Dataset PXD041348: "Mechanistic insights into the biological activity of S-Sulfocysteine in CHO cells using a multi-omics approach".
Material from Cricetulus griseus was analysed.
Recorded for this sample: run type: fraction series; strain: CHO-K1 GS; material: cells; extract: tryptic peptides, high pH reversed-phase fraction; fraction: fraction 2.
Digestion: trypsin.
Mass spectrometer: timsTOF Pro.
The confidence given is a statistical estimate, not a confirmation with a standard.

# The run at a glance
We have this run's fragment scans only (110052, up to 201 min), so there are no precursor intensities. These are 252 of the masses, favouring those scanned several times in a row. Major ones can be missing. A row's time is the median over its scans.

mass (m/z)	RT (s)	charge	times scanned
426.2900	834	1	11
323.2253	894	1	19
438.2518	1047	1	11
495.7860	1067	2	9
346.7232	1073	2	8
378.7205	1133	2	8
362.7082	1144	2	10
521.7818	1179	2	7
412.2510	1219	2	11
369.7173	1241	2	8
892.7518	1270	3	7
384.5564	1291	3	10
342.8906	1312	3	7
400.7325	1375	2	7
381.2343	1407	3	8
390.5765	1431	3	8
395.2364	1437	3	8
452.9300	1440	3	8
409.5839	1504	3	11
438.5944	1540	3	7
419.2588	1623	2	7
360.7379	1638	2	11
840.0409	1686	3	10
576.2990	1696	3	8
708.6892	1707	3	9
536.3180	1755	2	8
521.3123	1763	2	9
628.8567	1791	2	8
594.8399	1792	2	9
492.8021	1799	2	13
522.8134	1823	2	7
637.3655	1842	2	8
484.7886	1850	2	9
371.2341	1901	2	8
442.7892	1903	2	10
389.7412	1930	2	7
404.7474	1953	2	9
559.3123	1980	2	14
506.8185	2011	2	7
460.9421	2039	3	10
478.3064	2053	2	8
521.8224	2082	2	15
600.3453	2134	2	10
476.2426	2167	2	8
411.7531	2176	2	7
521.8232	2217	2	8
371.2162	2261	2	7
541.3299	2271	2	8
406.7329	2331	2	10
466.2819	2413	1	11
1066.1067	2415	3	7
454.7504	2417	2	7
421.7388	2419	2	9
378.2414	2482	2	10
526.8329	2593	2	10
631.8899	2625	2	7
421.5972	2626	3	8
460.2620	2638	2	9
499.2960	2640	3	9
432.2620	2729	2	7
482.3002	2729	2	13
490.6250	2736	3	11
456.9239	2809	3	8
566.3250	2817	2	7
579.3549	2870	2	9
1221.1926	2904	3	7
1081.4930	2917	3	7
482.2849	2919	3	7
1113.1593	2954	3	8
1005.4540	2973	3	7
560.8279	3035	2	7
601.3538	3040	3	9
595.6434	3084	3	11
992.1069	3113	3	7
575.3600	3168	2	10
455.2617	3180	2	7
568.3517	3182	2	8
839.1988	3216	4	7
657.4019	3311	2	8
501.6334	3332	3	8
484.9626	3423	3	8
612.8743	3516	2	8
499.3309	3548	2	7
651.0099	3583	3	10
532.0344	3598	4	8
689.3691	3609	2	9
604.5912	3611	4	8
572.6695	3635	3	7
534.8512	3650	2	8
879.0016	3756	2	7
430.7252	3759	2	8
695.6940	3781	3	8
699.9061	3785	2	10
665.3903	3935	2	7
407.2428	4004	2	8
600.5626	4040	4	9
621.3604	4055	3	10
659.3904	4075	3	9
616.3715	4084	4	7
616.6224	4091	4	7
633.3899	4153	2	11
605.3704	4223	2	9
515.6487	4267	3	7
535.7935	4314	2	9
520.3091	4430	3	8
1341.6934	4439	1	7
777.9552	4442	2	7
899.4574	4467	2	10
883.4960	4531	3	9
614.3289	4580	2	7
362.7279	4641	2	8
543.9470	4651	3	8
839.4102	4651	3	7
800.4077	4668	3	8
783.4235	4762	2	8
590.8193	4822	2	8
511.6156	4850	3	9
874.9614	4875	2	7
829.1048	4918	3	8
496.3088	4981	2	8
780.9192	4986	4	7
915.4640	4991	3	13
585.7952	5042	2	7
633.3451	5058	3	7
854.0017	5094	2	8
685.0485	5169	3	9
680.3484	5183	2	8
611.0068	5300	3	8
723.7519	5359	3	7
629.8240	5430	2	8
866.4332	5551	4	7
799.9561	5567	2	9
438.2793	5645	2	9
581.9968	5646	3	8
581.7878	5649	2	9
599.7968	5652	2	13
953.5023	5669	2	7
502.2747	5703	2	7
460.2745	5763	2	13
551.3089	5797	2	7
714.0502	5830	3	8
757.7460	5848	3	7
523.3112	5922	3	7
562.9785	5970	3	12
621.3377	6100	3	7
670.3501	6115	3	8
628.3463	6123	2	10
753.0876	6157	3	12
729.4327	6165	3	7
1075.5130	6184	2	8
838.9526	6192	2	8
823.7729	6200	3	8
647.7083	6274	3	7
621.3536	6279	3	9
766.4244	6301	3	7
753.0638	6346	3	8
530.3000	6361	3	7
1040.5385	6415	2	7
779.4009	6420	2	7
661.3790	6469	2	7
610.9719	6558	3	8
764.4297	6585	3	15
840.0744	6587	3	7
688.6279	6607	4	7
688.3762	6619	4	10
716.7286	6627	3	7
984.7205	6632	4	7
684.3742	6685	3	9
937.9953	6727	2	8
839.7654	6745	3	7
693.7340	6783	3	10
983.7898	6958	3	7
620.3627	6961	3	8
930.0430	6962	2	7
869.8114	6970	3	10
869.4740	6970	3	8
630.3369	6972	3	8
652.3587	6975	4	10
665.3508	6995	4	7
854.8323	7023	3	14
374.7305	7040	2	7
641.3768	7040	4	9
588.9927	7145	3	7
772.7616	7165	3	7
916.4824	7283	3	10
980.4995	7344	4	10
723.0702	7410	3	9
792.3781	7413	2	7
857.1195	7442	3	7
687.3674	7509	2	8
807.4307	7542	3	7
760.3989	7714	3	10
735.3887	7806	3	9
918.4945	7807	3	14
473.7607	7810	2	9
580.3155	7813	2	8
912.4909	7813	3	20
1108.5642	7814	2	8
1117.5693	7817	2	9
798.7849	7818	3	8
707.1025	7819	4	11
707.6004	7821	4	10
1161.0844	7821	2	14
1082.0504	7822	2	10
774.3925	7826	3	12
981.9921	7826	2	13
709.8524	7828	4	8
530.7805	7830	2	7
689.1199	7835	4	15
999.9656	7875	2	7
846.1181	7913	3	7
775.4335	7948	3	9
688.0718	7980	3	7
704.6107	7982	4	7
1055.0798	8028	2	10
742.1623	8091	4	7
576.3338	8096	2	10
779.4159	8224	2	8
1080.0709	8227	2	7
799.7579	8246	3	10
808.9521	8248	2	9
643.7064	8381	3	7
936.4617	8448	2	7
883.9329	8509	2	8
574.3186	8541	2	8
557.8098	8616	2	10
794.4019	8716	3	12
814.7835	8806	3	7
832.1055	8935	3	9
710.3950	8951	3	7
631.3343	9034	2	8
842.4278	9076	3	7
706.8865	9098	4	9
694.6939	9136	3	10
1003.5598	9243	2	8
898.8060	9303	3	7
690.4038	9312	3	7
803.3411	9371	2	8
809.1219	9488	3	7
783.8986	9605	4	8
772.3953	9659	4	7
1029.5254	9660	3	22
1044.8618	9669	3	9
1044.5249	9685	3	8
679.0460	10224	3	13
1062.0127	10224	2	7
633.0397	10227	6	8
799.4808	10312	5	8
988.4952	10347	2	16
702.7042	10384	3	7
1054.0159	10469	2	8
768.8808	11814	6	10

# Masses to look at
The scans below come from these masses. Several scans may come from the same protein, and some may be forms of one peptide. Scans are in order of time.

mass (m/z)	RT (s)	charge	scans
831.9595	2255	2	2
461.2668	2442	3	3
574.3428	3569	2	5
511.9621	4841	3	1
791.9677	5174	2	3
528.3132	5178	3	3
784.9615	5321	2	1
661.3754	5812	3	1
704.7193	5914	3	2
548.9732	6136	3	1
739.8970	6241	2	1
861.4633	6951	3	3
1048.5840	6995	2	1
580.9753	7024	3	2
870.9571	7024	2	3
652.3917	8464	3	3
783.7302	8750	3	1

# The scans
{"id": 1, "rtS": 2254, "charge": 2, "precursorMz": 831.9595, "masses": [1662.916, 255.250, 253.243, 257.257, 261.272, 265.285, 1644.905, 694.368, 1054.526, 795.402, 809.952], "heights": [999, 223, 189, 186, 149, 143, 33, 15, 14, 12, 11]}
Assignments:
| m/z | ion |
|---|---|
| 694.368 | b4 |
| 795.402 | b5 |
| 1054.526 | b8 |
| 1662.916 | parent |
Suggested sequence: [+304.2071]-SQSSTSTAGTK[+304.2071]
Reliability: 90%
From: DNA topoisomerase 2-alpha (TOP2A, P41515)

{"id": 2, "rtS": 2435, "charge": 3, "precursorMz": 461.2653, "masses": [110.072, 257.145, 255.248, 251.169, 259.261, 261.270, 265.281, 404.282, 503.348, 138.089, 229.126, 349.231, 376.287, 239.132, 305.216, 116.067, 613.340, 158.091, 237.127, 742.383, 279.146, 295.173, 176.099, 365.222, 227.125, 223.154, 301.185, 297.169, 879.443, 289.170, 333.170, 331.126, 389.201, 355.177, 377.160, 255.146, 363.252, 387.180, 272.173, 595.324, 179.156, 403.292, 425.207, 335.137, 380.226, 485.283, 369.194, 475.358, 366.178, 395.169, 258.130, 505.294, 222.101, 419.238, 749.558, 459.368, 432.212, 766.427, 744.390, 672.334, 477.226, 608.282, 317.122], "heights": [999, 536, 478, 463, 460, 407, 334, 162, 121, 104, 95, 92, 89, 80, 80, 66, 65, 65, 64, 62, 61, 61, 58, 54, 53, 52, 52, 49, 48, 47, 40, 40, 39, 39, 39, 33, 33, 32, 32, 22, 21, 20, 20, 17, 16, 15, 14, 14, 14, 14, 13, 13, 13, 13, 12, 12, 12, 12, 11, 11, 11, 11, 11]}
Assignments:
| m/z | ion |
|---|---|
| 110.072 | imm. H |
| 158.091 | y1-NH3 |
| 255.146 | y2-NH3 |
| 272.173 | y2 |
| 305.216 | tag ion |
| 366.178 | VHE internal |
| 376.287 | a1 |
| 395.169 | HEQ internal |
| 404.282 | b1 |
| 475.358 | a2 |
| 485.283 | y4 |
| 503.348 | b2 |
| 613.340 | y5 |
| 742.383 | y6 |
| 879.443 | y7 |
Suggested sequence: [+304.2071]-VVHEQVNPR
Reliability: 99%
From: DNA topoisomerase 2-alpha (TOP2A, P41515)

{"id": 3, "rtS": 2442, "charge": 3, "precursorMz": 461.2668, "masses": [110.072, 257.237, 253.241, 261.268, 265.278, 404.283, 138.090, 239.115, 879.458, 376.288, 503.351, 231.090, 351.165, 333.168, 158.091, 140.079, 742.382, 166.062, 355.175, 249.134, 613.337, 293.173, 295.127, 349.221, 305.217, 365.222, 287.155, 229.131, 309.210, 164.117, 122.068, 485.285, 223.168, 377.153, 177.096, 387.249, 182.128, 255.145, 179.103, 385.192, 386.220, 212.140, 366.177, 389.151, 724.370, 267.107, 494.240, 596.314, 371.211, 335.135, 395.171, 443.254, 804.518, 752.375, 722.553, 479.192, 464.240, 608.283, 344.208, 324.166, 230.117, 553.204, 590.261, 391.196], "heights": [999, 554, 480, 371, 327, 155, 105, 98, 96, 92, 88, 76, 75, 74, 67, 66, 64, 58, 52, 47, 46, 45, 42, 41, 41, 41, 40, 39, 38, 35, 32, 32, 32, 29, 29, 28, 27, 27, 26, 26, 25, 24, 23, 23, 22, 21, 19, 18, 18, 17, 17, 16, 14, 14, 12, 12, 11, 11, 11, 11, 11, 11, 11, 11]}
The same precursor as scan 2 and at about the same time. Recurring here: that scan's b1, b2, y4, y5, y6 and y7.
Assignments:
| m/z | ion |
|---|---|
| 110.072 | imm. H |
| 158.091 | y1-NH3 |
| 255.145 | y2-NH3 |
| 305.217 | tag ion |
| 366.177 | VHE internal |
| 376.288 | a1 |
| 386.220 | y3 |
| 404.283 | b1 |
| 485.285 | y4 |
| 503.351 | b2 |
| 596.314 | y5-NH3 |
| 613.337 | y5 |
| 724.370 | y6-H2O |
| 742.382 | y6 |
| 879.458 | y7 |
Suggested sequence: [+304.2071]-VVHEQVNPR
Reliability: 99%
From: DNA topoisomerase 2-alpha (TOP2A, P41515)

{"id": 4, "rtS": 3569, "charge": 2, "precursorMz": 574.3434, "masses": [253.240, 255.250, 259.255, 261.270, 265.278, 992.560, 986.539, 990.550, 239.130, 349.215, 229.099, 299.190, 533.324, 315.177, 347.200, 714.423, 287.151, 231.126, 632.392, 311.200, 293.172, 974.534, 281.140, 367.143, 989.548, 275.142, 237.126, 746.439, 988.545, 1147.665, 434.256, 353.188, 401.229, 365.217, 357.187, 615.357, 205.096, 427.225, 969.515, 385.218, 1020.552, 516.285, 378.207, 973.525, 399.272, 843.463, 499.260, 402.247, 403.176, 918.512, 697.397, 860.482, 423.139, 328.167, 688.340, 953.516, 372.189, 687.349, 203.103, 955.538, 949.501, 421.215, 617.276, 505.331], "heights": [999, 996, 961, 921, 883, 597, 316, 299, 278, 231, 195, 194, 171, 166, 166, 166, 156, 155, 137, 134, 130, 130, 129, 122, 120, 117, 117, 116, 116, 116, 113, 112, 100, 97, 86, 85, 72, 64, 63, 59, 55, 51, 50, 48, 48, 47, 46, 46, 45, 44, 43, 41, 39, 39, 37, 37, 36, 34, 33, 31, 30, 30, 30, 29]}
Assignments:
| m/z | ion |
|---|---|
| 385.218 | y3-NH3 |
| 402.247 | y3 |
| 434.256 | b1 |
| 499.260 | y4-NH3 |
| 505.331 | a2 |
| 516.285 | y4 |
| 533.324 | b2 |
| 615.357 | y5 |
| 632.392 | b3 |
| 697.397 | y6-NH3 |
| 714.423 | y6 |
| 746.439 | b4 |
| 860.482 | b5 |
| 1147.665 | parent |
Suggested sequence: [+304.2071]-EVVNNIR
Reliability: 90%
From: DNA topoisomerase 2-alpha (TOP2A, P41515)

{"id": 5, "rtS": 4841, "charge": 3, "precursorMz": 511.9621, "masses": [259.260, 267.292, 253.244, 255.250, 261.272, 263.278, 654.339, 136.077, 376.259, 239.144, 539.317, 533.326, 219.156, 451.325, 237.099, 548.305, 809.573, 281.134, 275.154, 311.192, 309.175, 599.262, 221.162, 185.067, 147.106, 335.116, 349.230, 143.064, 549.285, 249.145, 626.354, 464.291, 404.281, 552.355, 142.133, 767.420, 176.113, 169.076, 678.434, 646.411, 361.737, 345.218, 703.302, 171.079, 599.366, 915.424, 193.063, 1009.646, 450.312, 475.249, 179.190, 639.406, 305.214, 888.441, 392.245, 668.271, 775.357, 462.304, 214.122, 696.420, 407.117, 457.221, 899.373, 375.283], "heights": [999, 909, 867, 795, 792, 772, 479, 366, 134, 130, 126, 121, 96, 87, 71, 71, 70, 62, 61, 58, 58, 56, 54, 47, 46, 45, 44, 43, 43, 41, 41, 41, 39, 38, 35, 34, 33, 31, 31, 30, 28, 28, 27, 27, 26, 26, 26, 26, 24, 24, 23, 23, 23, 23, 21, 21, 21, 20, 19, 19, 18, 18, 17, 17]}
Assignments:
| m/z | ion |
|---|---|
| 136.077 | imm. Y |
| 305.214 | tag ion |
| 311.192 | y3-H2O²⁺ |
| 376.259 | b1 |
| 451.325 | y1 |
| 539.317 | b2 |
| 626.354 | a3 |
| 639.406 | y3 |
| 654.339 | b3 |
| 696.420 | y4 |
| 767.420 | b4 |
Suggested sequence: [+304.2071]-AYDIAGSTK[+304.2071]
Reliability: 98%
From: DNA topoisomerase 2-alpha (TOP2A, P41515)

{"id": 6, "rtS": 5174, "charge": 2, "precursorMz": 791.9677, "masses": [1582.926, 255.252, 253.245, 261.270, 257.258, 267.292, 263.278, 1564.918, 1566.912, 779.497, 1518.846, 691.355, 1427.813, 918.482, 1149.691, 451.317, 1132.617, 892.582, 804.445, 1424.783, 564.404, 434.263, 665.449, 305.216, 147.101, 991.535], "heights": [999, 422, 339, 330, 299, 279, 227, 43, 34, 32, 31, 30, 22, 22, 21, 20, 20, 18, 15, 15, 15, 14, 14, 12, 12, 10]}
Assignments:
| m/z | ion |
|---|---|
| 305.216 | tag ion |
| 434.263 | b1 |
| 451.317 | y1 |
| 564.404 | y2 |
| 665.449 | y3 |
| 691.355 | b3 |
| 779.497 | y4 |
| 804.445 | b4 |
| 892.582 | y5 |
| 918.482 | b5 |
| 1132.617 | b7 |
| 1149.691 | y7 |
| 1582.926 | parent |
Suggested sequence: [+304.2071]-EQELNTLK[+304.2071]
Reliability: 85%
From: DNA topoisomerase 2-alpha (TOP2A, P41515)

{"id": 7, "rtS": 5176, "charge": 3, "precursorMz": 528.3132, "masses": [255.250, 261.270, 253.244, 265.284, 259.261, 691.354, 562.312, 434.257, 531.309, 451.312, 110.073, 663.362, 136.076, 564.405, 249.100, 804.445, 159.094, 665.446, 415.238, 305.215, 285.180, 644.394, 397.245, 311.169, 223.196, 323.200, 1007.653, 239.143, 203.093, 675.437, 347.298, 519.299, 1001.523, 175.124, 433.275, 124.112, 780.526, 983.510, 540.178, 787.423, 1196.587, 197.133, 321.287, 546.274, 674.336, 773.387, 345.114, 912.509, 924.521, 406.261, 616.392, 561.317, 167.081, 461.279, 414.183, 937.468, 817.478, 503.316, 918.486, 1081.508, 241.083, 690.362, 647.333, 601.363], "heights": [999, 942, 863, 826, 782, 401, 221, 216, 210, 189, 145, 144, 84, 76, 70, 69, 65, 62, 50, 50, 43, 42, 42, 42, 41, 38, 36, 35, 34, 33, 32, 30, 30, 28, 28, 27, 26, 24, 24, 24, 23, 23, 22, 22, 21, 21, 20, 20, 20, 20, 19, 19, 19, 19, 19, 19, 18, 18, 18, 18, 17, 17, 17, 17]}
Same neutral mass as scan 6, in a different charge state and at about the same time. Recurring here: scan 6's b1, b3, b4, b5, y1, y2 and y3.
Assignments:
| m/z | ion |
|---|---|
| 305.215 | tag ion |
| 406.261 | a1 |
| 434.257 | b1 |
| 451.312 | y1 |
| 562.312 | b2 |
| 564.405 | y2 |
| 663.362 | a3 |
| 665.446 | y3 |
| 674.336 | b3-NH3 |
| 691.354 | b3 |
| 787.423 | b4-NH3 |
| 804.445 | b4 |
| 918.486 | b5 |
| 1001.523 | b6-H2O |
Suggested sequence: [+304.2071]-EQELNTLK[+304.2071]
Reliability: 95%
From: DNA topoisomerase 2-alpha (TOP2A, P41515)

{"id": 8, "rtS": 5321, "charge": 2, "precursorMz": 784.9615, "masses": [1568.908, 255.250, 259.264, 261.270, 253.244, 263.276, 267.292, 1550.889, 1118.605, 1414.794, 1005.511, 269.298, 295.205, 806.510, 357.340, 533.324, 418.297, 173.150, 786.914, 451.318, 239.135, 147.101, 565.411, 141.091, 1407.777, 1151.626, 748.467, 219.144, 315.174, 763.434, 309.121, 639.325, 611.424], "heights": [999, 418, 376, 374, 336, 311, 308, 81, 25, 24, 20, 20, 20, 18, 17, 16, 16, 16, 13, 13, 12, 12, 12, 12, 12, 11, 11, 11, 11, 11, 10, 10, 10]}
Assignments:
| m/z | ion |
|---|---|
| 418.297 | b1 |
| 451.318 | y1 |
| 533.324 | b2 |
| 806.510 | y5 |
| 1005.511 | b7 |
| 1118.605 | b8 |
| 1151.626 | y8 |
| 1568.908 | parent |
Suggested sequence: [+304.2071]-LDETGNALK[+304.2071]
Reliability: 90%
From: DNA topoisomerase 2-alpha (TOP2A, P41515)

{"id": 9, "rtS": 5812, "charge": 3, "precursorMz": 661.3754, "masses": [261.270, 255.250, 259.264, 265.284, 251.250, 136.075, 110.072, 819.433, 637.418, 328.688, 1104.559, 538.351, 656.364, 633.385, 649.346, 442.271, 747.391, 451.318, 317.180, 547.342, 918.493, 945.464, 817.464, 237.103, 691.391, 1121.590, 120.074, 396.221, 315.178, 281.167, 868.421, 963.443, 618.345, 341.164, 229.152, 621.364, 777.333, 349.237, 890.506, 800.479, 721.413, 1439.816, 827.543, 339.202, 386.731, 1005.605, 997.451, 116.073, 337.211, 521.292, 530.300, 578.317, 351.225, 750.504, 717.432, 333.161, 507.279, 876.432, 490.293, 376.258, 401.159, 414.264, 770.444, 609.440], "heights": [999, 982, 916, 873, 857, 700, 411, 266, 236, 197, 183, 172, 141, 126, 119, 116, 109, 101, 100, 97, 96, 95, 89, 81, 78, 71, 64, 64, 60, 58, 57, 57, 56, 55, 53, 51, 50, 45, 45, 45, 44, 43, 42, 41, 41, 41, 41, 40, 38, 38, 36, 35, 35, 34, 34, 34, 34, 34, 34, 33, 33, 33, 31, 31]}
Assignments:
| m/z | ion |
|---|---|
| 110.072 | imm. H |
| 136.075 | imm. Y |
| 328.688 | b3²⁺ |
| 442.271 | b1 |
| 451.318 | y1 |
| 538.351 | y2 |
| 637.418 | y3 |
| 656.364 | b3 |
| 750.504 | y4 |
| 819.433 | b4 |
| 890.506 | a5 |
| 918.493 | b5 |
| 1104.559 | b7 |
Suggested sequence: [+304.2071]-HVDYVADQIVSK[+304.2071]
Reliability: 99%
From: DNA topoisomerase 2-alpha (TOP2A, P41515)

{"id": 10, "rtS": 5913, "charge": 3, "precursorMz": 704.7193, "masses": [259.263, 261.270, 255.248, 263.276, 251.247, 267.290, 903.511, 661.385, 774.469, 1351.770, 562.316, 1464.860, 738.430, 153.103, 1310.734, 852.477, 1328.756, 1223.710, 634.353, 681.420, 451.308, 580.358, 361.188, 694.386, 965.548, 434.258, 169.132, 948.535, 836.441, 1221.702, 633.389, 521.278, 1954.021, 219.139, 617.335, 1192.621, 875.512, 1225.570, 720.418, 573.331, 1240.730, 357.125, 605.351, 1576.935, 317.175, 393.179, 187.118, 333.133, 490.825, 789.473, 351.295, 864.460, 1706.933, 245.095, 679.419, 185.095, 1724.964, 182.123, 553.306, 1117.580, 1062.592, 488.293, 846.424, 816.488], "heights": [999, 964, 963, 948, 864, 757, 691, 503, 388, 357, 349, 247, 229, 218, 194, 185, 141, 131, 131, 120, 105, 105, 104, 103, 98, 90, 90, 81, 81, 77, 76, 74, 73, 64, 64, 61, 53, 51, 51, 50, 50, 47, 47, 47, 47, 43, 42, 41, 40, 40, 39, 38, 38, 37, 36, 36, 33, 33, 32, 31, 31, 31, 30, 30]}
Assignments:
| m/z | ion |
|---|---|
| 434.258 | b1 |
| 562.316 | b2 |
| 580.358 | y2 |
| 633.389 | a3 |
| 661.385 | b3 |
| 720.418 | y4-H2O |
| 738.430 | y4 |
| 774.469 | b4 |
| 852.477 | y5 |
| 875.512 | a5 |
| 903.511 | b5 |
| 948.535 | y6-NH3 |
| 1192.621 | y8-NH3 |
| 1310.734 | b9-CH4SO |
Suggested sequence: [+304.2071]-EQVLEPM[+15.9949]LNGTEK[+304.2071]
Reliability: 99%
From: DNA topoisomerase 2-alpha (TOP2A, P41515)

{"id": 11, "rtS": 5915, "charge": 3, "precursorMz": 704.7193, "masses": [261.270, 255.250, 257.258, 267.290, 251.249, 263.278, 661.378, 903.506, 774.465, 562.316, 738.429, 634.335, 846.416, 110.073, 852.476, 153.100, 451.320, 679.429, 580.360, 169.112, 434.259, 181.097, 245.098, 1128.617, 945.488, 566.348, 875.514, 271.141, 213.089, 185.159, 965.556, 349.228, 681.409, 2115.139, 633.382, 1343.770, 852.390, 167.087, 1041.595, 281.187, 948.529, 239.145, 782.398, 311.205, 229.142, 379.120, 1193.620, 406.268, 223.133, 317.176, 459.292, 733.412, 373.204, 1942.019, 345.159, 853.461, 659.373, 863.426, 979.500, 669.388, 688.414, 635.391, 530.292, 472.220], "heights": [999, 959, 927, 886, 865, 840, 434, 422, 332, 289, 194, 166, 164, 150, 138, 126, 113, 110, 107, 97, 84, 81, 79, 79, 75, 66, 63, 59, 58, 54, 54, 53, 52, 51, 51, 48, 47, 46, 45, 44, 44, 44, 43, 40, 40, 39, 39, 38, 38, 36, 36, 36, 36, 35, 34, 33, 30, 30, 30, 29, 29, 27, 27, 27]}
Same precursor as scan 10 and at about the same time. Recurring here: that scan's b1, b2, b3, b4, b5, y2, y4 and y5.
Assignments:
| m/z | ion |
|---|---|
| 406.268 | a1 |
| 434.259 | b1 |
| 451.320 | y1 |
| 472.220 | PM[+15.9949]LN internal |
| 562.316 | b2 |
| 580.360 | y2 |
| 633.382 | a3 |
| 661.378 | b3 |
| 681.409 | y3 |
| 738.429 | y4 |
| 774.465 | b4 |
| 852.476 | y5 |
| 875.514 | a5 |
| 903.506 | b5 |
| 948.529 | y6-NH3 |
| 965.556 | y6 |
Suggested sequence: [+304.2071]-EQVLEPM[+15.9949]LNGTEK[+304.2071]
Reliability: 99%
From: DNA topoisomerase 2-alpha (TOP2A, P41515)

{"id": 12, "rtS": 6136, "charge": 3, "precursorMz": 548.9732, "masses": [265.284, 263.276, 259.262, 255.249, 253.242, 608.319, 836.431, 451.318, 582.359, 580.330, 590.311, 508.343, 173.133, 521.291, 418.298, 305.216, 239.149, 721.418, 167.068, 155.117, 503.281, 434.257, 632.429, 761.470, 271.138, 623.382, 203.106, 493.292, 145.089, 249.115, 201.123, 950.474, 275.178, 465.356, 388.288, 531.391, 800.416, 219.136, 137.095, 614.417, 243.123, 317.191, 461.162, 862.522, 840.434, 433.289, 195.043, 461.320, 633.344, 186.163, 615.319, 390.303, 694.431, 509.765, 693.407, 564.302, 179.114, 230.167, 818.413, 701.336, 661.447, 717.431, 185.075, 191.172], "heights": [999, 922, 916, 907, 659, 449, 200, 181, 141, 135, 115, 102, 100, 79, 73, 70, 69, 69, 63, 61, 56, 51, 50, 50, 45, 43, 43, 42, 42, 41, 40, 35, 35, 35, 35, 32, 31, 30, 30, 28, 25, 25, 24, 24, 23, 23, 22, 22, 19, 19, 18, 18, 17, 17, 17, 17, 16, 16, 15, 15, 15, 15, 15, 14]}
Assignments:
| m/z | ion |
|---|---|
| 305.216 | tag ion |
| 434.257 | b1 |
| 451.318 | y1 |
| 493.292 | a2 |
| 503.281 | b2-H2O |
| 521.291 | b2 |
| 580.330 | a3 |
| 582.359 | y2 |
| 590.311 | b3-H2O |
| 608.319 | b3 |
| 818.413 | b5-H2O |
| 836.431 | b5 |
| 950.474 | b6 |
Suggested sequence: [+304.2071]-ESSIDNLMK[+304.2071]
Reliability: 99%
From: Protein S100 (LOC118237690, A0A9J7F791)

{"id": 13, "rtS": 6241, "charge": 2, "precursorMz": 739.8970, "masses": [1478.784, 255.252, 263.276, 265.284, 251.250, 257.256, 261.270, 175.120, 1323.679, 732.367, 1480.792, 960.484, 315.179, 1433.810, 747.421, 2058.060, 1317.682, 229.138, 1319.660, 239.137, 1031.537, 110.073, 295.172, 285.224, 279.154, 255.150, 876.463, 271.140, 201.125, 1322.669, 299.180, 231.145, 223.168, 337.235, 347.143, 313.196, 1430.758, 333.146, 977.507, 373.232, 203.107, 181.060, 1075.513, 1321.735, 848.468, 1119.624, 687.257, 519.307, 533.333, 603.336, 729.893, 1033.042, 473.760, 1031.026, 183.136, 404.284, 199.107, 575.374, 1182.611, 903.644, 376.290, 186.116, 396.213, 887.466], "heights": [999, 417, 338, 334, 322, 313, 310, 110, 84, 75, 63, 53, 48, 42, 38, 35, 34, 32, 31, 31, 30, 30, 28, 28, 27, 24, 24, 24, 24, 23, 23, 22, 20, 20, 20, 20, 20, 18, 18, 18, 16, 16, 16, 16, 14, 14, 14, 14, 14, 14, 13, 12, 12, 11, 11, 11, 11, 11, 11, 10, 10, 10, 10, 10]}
Assignments:
| m/z | ion |
|---|---|
| 175.120 | y1 |
| 255.150 | y2-NH3 |
| 376.290 | a1 |
| 404.284 | b1 |
| 519.307 | b2 |
| 603.336 | y5 |
| 732.367 | y6 |
| 747.421 | b4 |
| 848.468 | a5 |
| 876.463 | b5 |
| 960.484 | y8 |
| 977.507 | b6 |
| 1075.513 | y9 |
| 1478.784 | parent |
Suggested sequence: [+304.2071]-VDLDETMVPR
Reliability: 90%
From: DNA topoisomerase 2-alpha (TOP2A, P41515)

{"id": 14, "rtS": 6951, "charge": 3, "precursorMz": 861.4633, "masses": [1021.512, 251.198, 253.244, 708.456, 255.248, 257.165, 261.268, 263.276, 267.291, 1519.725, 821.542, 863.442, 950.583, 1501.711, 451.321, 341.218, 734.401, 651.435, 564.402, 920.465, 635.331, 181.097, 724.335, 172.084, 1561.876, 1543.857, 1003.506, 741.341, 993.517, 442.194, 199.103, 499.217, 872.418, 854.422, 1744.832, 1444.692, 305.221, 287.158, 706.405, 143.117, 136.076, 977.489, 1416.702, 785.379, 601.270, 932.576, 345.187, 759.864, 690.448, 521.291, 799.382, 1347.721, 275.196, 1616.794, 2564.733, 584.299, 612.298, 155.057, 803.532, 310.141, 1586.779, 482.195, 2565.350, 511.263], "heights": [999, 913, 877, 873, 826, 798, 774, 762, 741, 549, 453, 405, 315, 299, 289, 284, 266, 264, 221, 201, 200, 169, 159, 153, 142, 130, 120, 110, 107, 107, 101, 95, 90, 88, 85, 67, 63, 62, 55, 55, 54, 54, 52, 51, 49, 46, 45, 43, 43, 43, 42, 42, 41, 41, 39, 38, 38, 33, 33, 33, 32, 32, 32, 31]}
Assignments:
| m/z | ion |
|---|---|
| 442.194 | PTEN internal |
| 451.321 | y1 |
| 499.217 | PTENG internal |
| 521.291 | b2 |
| 564.402 | y2 |
| 612.298 | PTENGL internal |
| 635.331 | b3 |
| 651.435 | y3 |
| 690.448 | y4-H2O |
| 706.405 | a4 |
| 708.456 | y4 |
| 734.401 | b4 |
| 803.532 | y5-H2O |
| 821.542 | y5 |
| 863.442 | b5 |
| 920.465 | b6 |
| 932.576 | y6-H2O |
| 950.583 | y6 |
| 993.517 | a7 |
| 1003.506 | b7-H2O |
| 1021.512 | b7 |
| 1444.692 | b11-H2O |
| 1501.711 | b12-H2O |
| 1519.725 | b12 |
| 1543.857 | y12-H2O |
| 1561.876 | y12 |
| 1744.832 | b14-NH3 |
Suggested sequence: [+304.2071]-SENVEGTPTENGLELGSLK[+304.2071]
Reliability: 99%
From: DNA topoisomerase 2-alpha (TOP2A, P41515)

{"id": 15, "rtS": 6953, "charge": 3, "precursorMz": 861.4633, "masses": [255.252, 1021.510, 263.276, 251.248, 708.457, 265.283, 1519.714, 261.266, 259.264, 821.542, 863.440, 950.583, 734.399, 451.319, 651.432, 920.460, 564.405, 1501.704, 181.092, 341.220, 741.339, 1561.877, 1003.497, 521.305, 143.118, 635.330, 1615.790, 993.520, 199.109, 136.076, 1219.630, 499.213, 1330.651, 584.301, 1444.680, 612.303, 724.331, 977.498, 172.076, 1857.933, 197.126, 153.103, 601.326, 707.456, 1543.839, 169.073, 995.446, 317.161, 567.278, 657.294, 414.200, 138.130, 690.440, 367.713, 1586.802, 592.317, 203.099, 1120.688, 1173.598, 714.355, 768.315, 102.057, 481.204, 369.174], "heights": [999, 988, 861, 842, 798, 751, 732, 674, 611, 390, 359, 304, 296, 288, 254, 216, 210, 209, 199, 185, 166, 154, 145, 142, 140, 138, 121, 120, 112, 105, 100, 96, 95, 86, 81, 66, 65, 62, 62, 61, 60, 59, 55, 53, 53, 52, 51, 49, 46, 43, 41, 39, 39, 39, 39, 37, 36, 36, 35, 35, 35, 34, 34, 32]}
The same precursor as scan 14 and at about the same time. Recurring here: that scan's b12, y1, y2, y3, y4, y5, y6 and y12.
Assignments:
| m/z | ion |
|---|---|
| 199.109 | TP internal |
| 414.200 | ENGL internal |
| 451.319 | y1 |
| 499.213 | PTENG internal |
| 564.405 | y2 |
| 635.330 | b3 |
| 651.432 | y3 |
| 690.440 | y4-H2O |
| 708.457 | y4 |
| 734.399 | b4 |
| 821.542 | y5 |
| 863.440 | b5 |
| 920.460 | b6 |
| 950.583 | y6 |
| 993.520 | a7 |
| 1003.497 | b7-H2O |
| 1021.510 | b7 |
| 1120.688 | y8 |
| 1330.651 | b10-H2O |
| 1444.680 | b11-H2O |
| 1501.704 | b12-H2O |
| 1519.714 | b12 |
| 1561.877 | y12 |
| 1615.790 | b13-NH3 |
Suggested sequence: [+304.2071]-SENVEGTPTENGLELGSLK[+304.2071]
Reliability: 99%
From: DNA topoisomerase 2-alpha (TOP2A, P41515)

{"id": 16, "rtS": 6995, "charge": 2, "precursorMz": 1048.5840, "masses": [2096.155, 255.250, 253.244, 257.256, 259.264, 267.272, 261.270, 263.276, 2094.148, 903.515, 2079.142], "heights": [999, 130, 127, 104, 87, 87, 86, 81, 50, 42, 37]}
Assignments:
| m/z | ion |
|---|---|
| 903.515 | b5 |
| 2096.155 | parent |
Suggested sequence: [+304.2071]-EQVLEPMLNGTEK[+304.2071]
Reliability: 60%
From: DNA topoisomerase 2-alpha (TOP2A, P41515), if the peptide is right

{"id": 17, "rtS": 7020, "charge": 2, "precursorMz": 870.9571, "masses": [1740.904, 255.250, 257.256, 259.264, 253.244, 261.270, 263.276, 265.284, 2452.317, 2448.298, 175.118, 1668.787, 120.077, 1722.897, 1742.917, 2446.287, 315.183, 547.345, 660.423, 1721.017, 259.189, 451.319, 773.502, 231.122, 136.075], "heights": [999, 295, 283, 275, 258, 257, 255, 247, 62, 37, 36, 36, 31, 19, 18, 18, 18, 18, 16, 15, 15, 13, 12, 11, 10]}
Assignments:
| m/z | ion |
|---|---|
| 175.118 | y1 |
| 547.345 | b2 |
| 660.423 | b3 |
| 773.502 | b4 |
| 1740.904 | parent |
Suggested sequence: [+304.2071]-ELILFSNSDNER
Reliability: 90%
From: DNA topoisomerase 2-alpha (TOP2A, P41515)

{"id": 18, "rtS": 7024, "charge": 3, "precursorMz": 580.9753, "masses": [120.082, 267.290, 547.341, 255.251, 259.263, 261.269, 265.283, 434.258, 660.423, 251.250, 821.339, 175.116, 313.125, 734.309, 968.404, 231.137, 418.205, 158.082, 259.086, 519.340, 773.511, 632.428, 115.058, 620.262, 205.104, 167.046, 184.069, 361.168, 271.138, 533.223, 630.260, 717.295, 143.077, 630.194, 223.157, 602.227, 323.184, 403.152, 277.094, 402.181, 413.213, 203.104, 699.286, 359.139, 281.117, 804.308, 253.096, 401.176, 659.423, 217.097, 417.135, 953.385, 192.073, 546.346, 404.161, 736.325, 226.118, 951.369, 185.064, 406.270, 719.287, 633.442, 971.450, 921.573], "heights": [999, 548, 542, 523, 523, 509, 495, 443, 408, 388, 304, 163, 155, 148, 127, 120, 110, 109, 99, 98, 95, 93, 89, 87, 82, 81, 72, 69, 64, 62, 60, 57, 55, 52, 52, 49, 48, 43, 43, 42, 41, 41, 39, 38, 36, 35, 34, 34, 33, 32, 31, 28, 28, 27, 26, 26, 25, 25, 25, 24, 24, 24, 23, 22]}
Same neutral mass as scan 17, at another charge and at about the same time. The peaks in common include that scan's b2, b3, b4 and y1.
Assignments:
| m/z | ion |
|---|---|
| 120.082 | imm. F |
| 175.116 | y1 |
| 359.139 | y6-NH3²⁺ |
| 361.168 | y9³⁺ |
| 401.176 | y3-NH3 |
| 418.205 | y3 |
| 434.258 | b1 |
| 519.340 | a2 |
| 533.223 | y4 |
| 547.341 | b2 |
| 620.262 | y5 |
| 632.428 | a3 |
| 660.423 | b3 |
| 734.309 | y6 |
| 773.511 | b4 |
| 804.308 | y7-NH3 |
| 821.339 | y7 |
| 951.369 | y8-NH3 |
| 968.404 | y8 |
Suggested sequence: [+304.2071]-ELILFSNSDNER
Reliability: 99%
From: DNA topoisomerase 2-alpha (TOP2A, P41515)

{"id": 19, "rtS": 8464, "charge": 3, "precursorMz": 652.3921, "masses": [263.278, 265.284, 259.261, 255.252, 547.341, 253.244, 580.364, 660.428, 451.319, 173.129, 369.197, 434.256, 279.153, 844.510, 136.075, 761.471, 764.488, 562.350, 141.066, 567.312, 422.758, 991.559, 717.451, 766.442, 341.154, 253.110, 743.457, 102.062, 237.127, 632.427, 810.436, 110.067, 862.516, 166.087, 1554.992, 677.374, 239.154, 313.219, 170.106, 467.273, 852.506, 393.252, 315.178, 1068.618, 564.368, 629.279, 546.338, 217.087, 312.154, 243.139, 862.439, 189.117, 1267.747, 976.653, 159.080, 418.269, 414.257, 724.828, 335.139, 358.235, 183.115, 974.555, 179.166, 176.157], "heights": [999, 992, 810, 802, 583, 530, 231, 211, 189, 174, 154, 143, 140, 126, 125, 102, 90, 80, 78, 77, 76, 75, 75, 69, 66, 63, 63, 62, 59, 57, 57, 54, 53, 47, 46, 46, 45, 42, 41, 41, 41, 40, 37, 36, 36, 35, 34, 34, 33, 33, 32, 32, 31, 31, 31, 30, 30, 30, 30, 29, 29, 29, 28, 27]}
Assignments:
| m/z | ion |
|---|---|
| 434.256 | b1 |
| 451.319 | y1 |
| 547.341 | b2 |
| 562.350 | y2-H2O |
| 580.364 | y2 |
| 632.427 | a3 |
| 660.428 | b3 |
| 743.457 | b4-H2O |
| 761.471 | b4 |
| 764.488 | y4 |
| 844.510 | b5-H2O |
| 862.516 | b5 |
| 991.559 | b6 |
Suggested sequence: [+304.2071]-ELITTELSLAEK[+304.2071]
Reliability: 99%
From: Protein S100 (LOC118237690, A0A9J7F791)

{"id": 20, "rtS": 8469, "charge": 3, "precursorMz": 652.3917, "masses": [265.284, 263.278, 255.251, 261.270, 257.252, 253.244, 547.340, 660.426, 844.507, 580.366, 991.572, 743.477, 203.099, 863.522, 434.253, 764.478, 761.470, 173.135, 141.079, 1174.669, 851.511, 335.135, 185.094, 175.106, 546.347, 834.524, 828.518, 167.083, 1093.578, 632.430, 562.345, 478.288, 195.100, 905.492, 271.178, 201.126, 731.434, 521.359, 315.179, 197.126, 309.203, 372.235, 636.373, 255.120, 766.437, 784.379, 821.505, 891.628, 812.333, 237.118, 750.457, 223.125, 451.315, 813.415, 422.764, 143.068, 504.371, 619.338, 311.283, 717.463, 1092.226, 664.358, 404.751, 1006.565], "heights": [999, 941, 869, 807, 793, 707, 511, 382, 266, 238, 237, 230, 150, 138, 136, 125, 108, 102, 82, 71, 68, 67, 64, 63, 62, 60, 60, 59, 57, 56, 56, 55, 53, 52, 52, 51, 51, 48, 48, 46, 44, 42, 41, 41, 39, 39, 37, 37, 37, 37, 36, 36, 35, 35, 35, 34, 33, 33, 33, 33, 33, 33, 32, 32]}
Same precursor as scan 19 and at about the same time. The peaks in common include that scan's b1, b2, b3, b4, b6, y1, y2 and y4.
Assignments:
| m/z | ion |
|---|---|
| 434.253 | b1 |
| 451.315 | y1 |
| 547.340 | b2 |
| 562.345 | y2-H2O |
| 580.366 | y2 |
| 632.430 | a3 |
| 660.426 | b3 |
| 743.477 | b4-H2O |
| 761.470 | b4 |
| 764.478 | y4 |
| 844.507 | b5-H2O |
| 851.511 | y5 |
| 991.572 | b6 |
Suggested sequence: [+304.2071]-ELITTELSLAEK[+304.2071]
Reliability: 99%
From: Protein S100 (LOC118237690, A0A9J7F791)

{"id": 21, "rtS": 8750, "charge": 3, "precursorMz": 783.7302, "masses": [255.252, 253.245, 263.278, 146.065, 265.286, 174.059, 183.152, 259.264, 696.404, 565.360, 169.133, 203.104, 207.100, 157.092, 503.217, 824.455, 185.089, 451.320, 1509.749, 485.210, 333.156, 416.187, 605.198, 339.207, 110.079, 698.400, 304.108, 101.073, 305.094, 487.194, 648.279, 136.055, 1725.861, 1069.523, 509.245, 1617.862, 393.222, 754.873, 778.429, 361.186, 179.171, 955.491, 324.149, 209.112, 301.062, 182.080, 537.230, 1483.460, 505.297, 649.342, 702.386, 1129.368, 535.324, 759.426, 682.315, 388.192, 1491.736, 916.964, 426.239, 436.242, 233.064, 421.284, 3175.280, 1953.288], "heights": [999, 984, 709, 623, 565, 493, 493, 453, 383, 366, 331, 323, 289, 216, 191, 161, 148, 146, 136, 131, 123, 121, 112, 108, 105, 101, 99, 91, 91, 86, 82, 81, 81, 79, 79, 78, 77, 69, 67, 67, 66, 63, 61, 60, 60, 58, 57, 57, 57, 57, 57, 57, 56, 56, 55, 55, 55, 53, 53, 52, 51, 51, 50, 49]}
Assignments:
| m/z | ion |
|---|---|
| 146.065 | a1 |
| 174.059 | b1 |
| 388.192 | a3 |
| 416.187 | b3 |
| 451.320 | y1 |
| 485.210 | b4-H2O |
| 503.217 | b4 |
| 535.324 | PLQPV internal |
| 565.360 | y2 |
| 696.404 | y3 |
| 754.873 | y10²⁺ |
| 824.455 | y4 |
| 955.491 | y5 |
| 1491.736 | y10-NH3 |
Suggested sequence: [+42.0106]-MELSPLQPVNENMQMNK[+304.2071]
Reliability: 90%
From: DNA topoisomerase 2-alpha (TOP2A, P41515)

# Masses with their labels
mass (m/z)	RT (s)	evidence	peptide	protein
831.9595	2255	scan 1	[+304.2071]-SQSSTSTAGTK[+304.2071]	TOP2A
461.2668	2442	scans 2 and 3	[+304.2071]-VVHEQVNPR	TOP2A
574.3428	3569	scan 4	[+304.2071]-EVVNNIR	TOP2A
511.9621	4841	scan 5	[+304.2071]-AYDIAGSTK[+304.2071]	TOP2A
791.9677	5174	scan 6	[+304.2071]-EQELNTLK[+304.2071]	TOP2A
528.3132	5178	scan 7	[+304.2071]-EQELNTLK[+304.2071]	TOP2A
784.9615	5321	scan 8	[+304.2071]-LDETGNALK[+304.2071]	TOP2A
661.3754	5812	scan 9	[+304.2071]-HVDYVADQIVSK[+304.2071]	TOP2A
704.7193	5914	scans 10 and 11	[+304.2071]-EQVLEPM[+15.9949]LNGTEK[+304.2071]	TOP2A
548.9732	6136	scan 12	[+304.2071]-ESSIDNLMK[+304.2071]	Protein S100 (A0A9J7F791)
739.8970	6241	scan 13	[+304.2071]-VDLDETMVPR	TOP2A
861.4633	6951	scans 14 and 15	[+304.2071]-SENVEGTPTENGLELGSLK[+304.2071]	TOP2A
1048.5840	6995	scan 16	[+304.2071]-EQVLEPMLNGTEK[+304.2071] (uncertain)	TOP2A, if the peptide is right
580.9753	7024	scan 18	[+304.2071]-ELILFSNSDNER	TOP2A
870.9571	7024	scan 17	[+304.2071]-ELILFSNSDNER	TOP2A
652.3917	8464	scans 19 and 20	[+304.2071]-ELITTELSLAEK[+304.2071]	Protein S100 (A0A9J7F791)
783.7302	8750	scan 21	[+42.0106]-MELSPLQPVNENMQMNK[+304.2071]	TOP2A

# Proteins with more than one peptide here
- Scans 1, 2, 3, 4, 5, 6, 7, 8, 9, 10, 11, 13, 14, 15, 17, 18 and 21: 12 peptides of DNA topoisomerase 2-alpha (TOP2A, P41515). These scans cover residues 1-17, 242-250, 278-295, 324-335, 701-712, 870-876, 936-948, 1147-1154, 1236-1254, 1418-1428 and 1495-1504 of its 1526 residues. Scan 16 may belong here too.
- Scans 12, 19 and 20: 2 peptides of Protein S100 (LOC118237690, A0A9J7F791). These scans cover residues 54-65 and 68-76 of its 111 residues.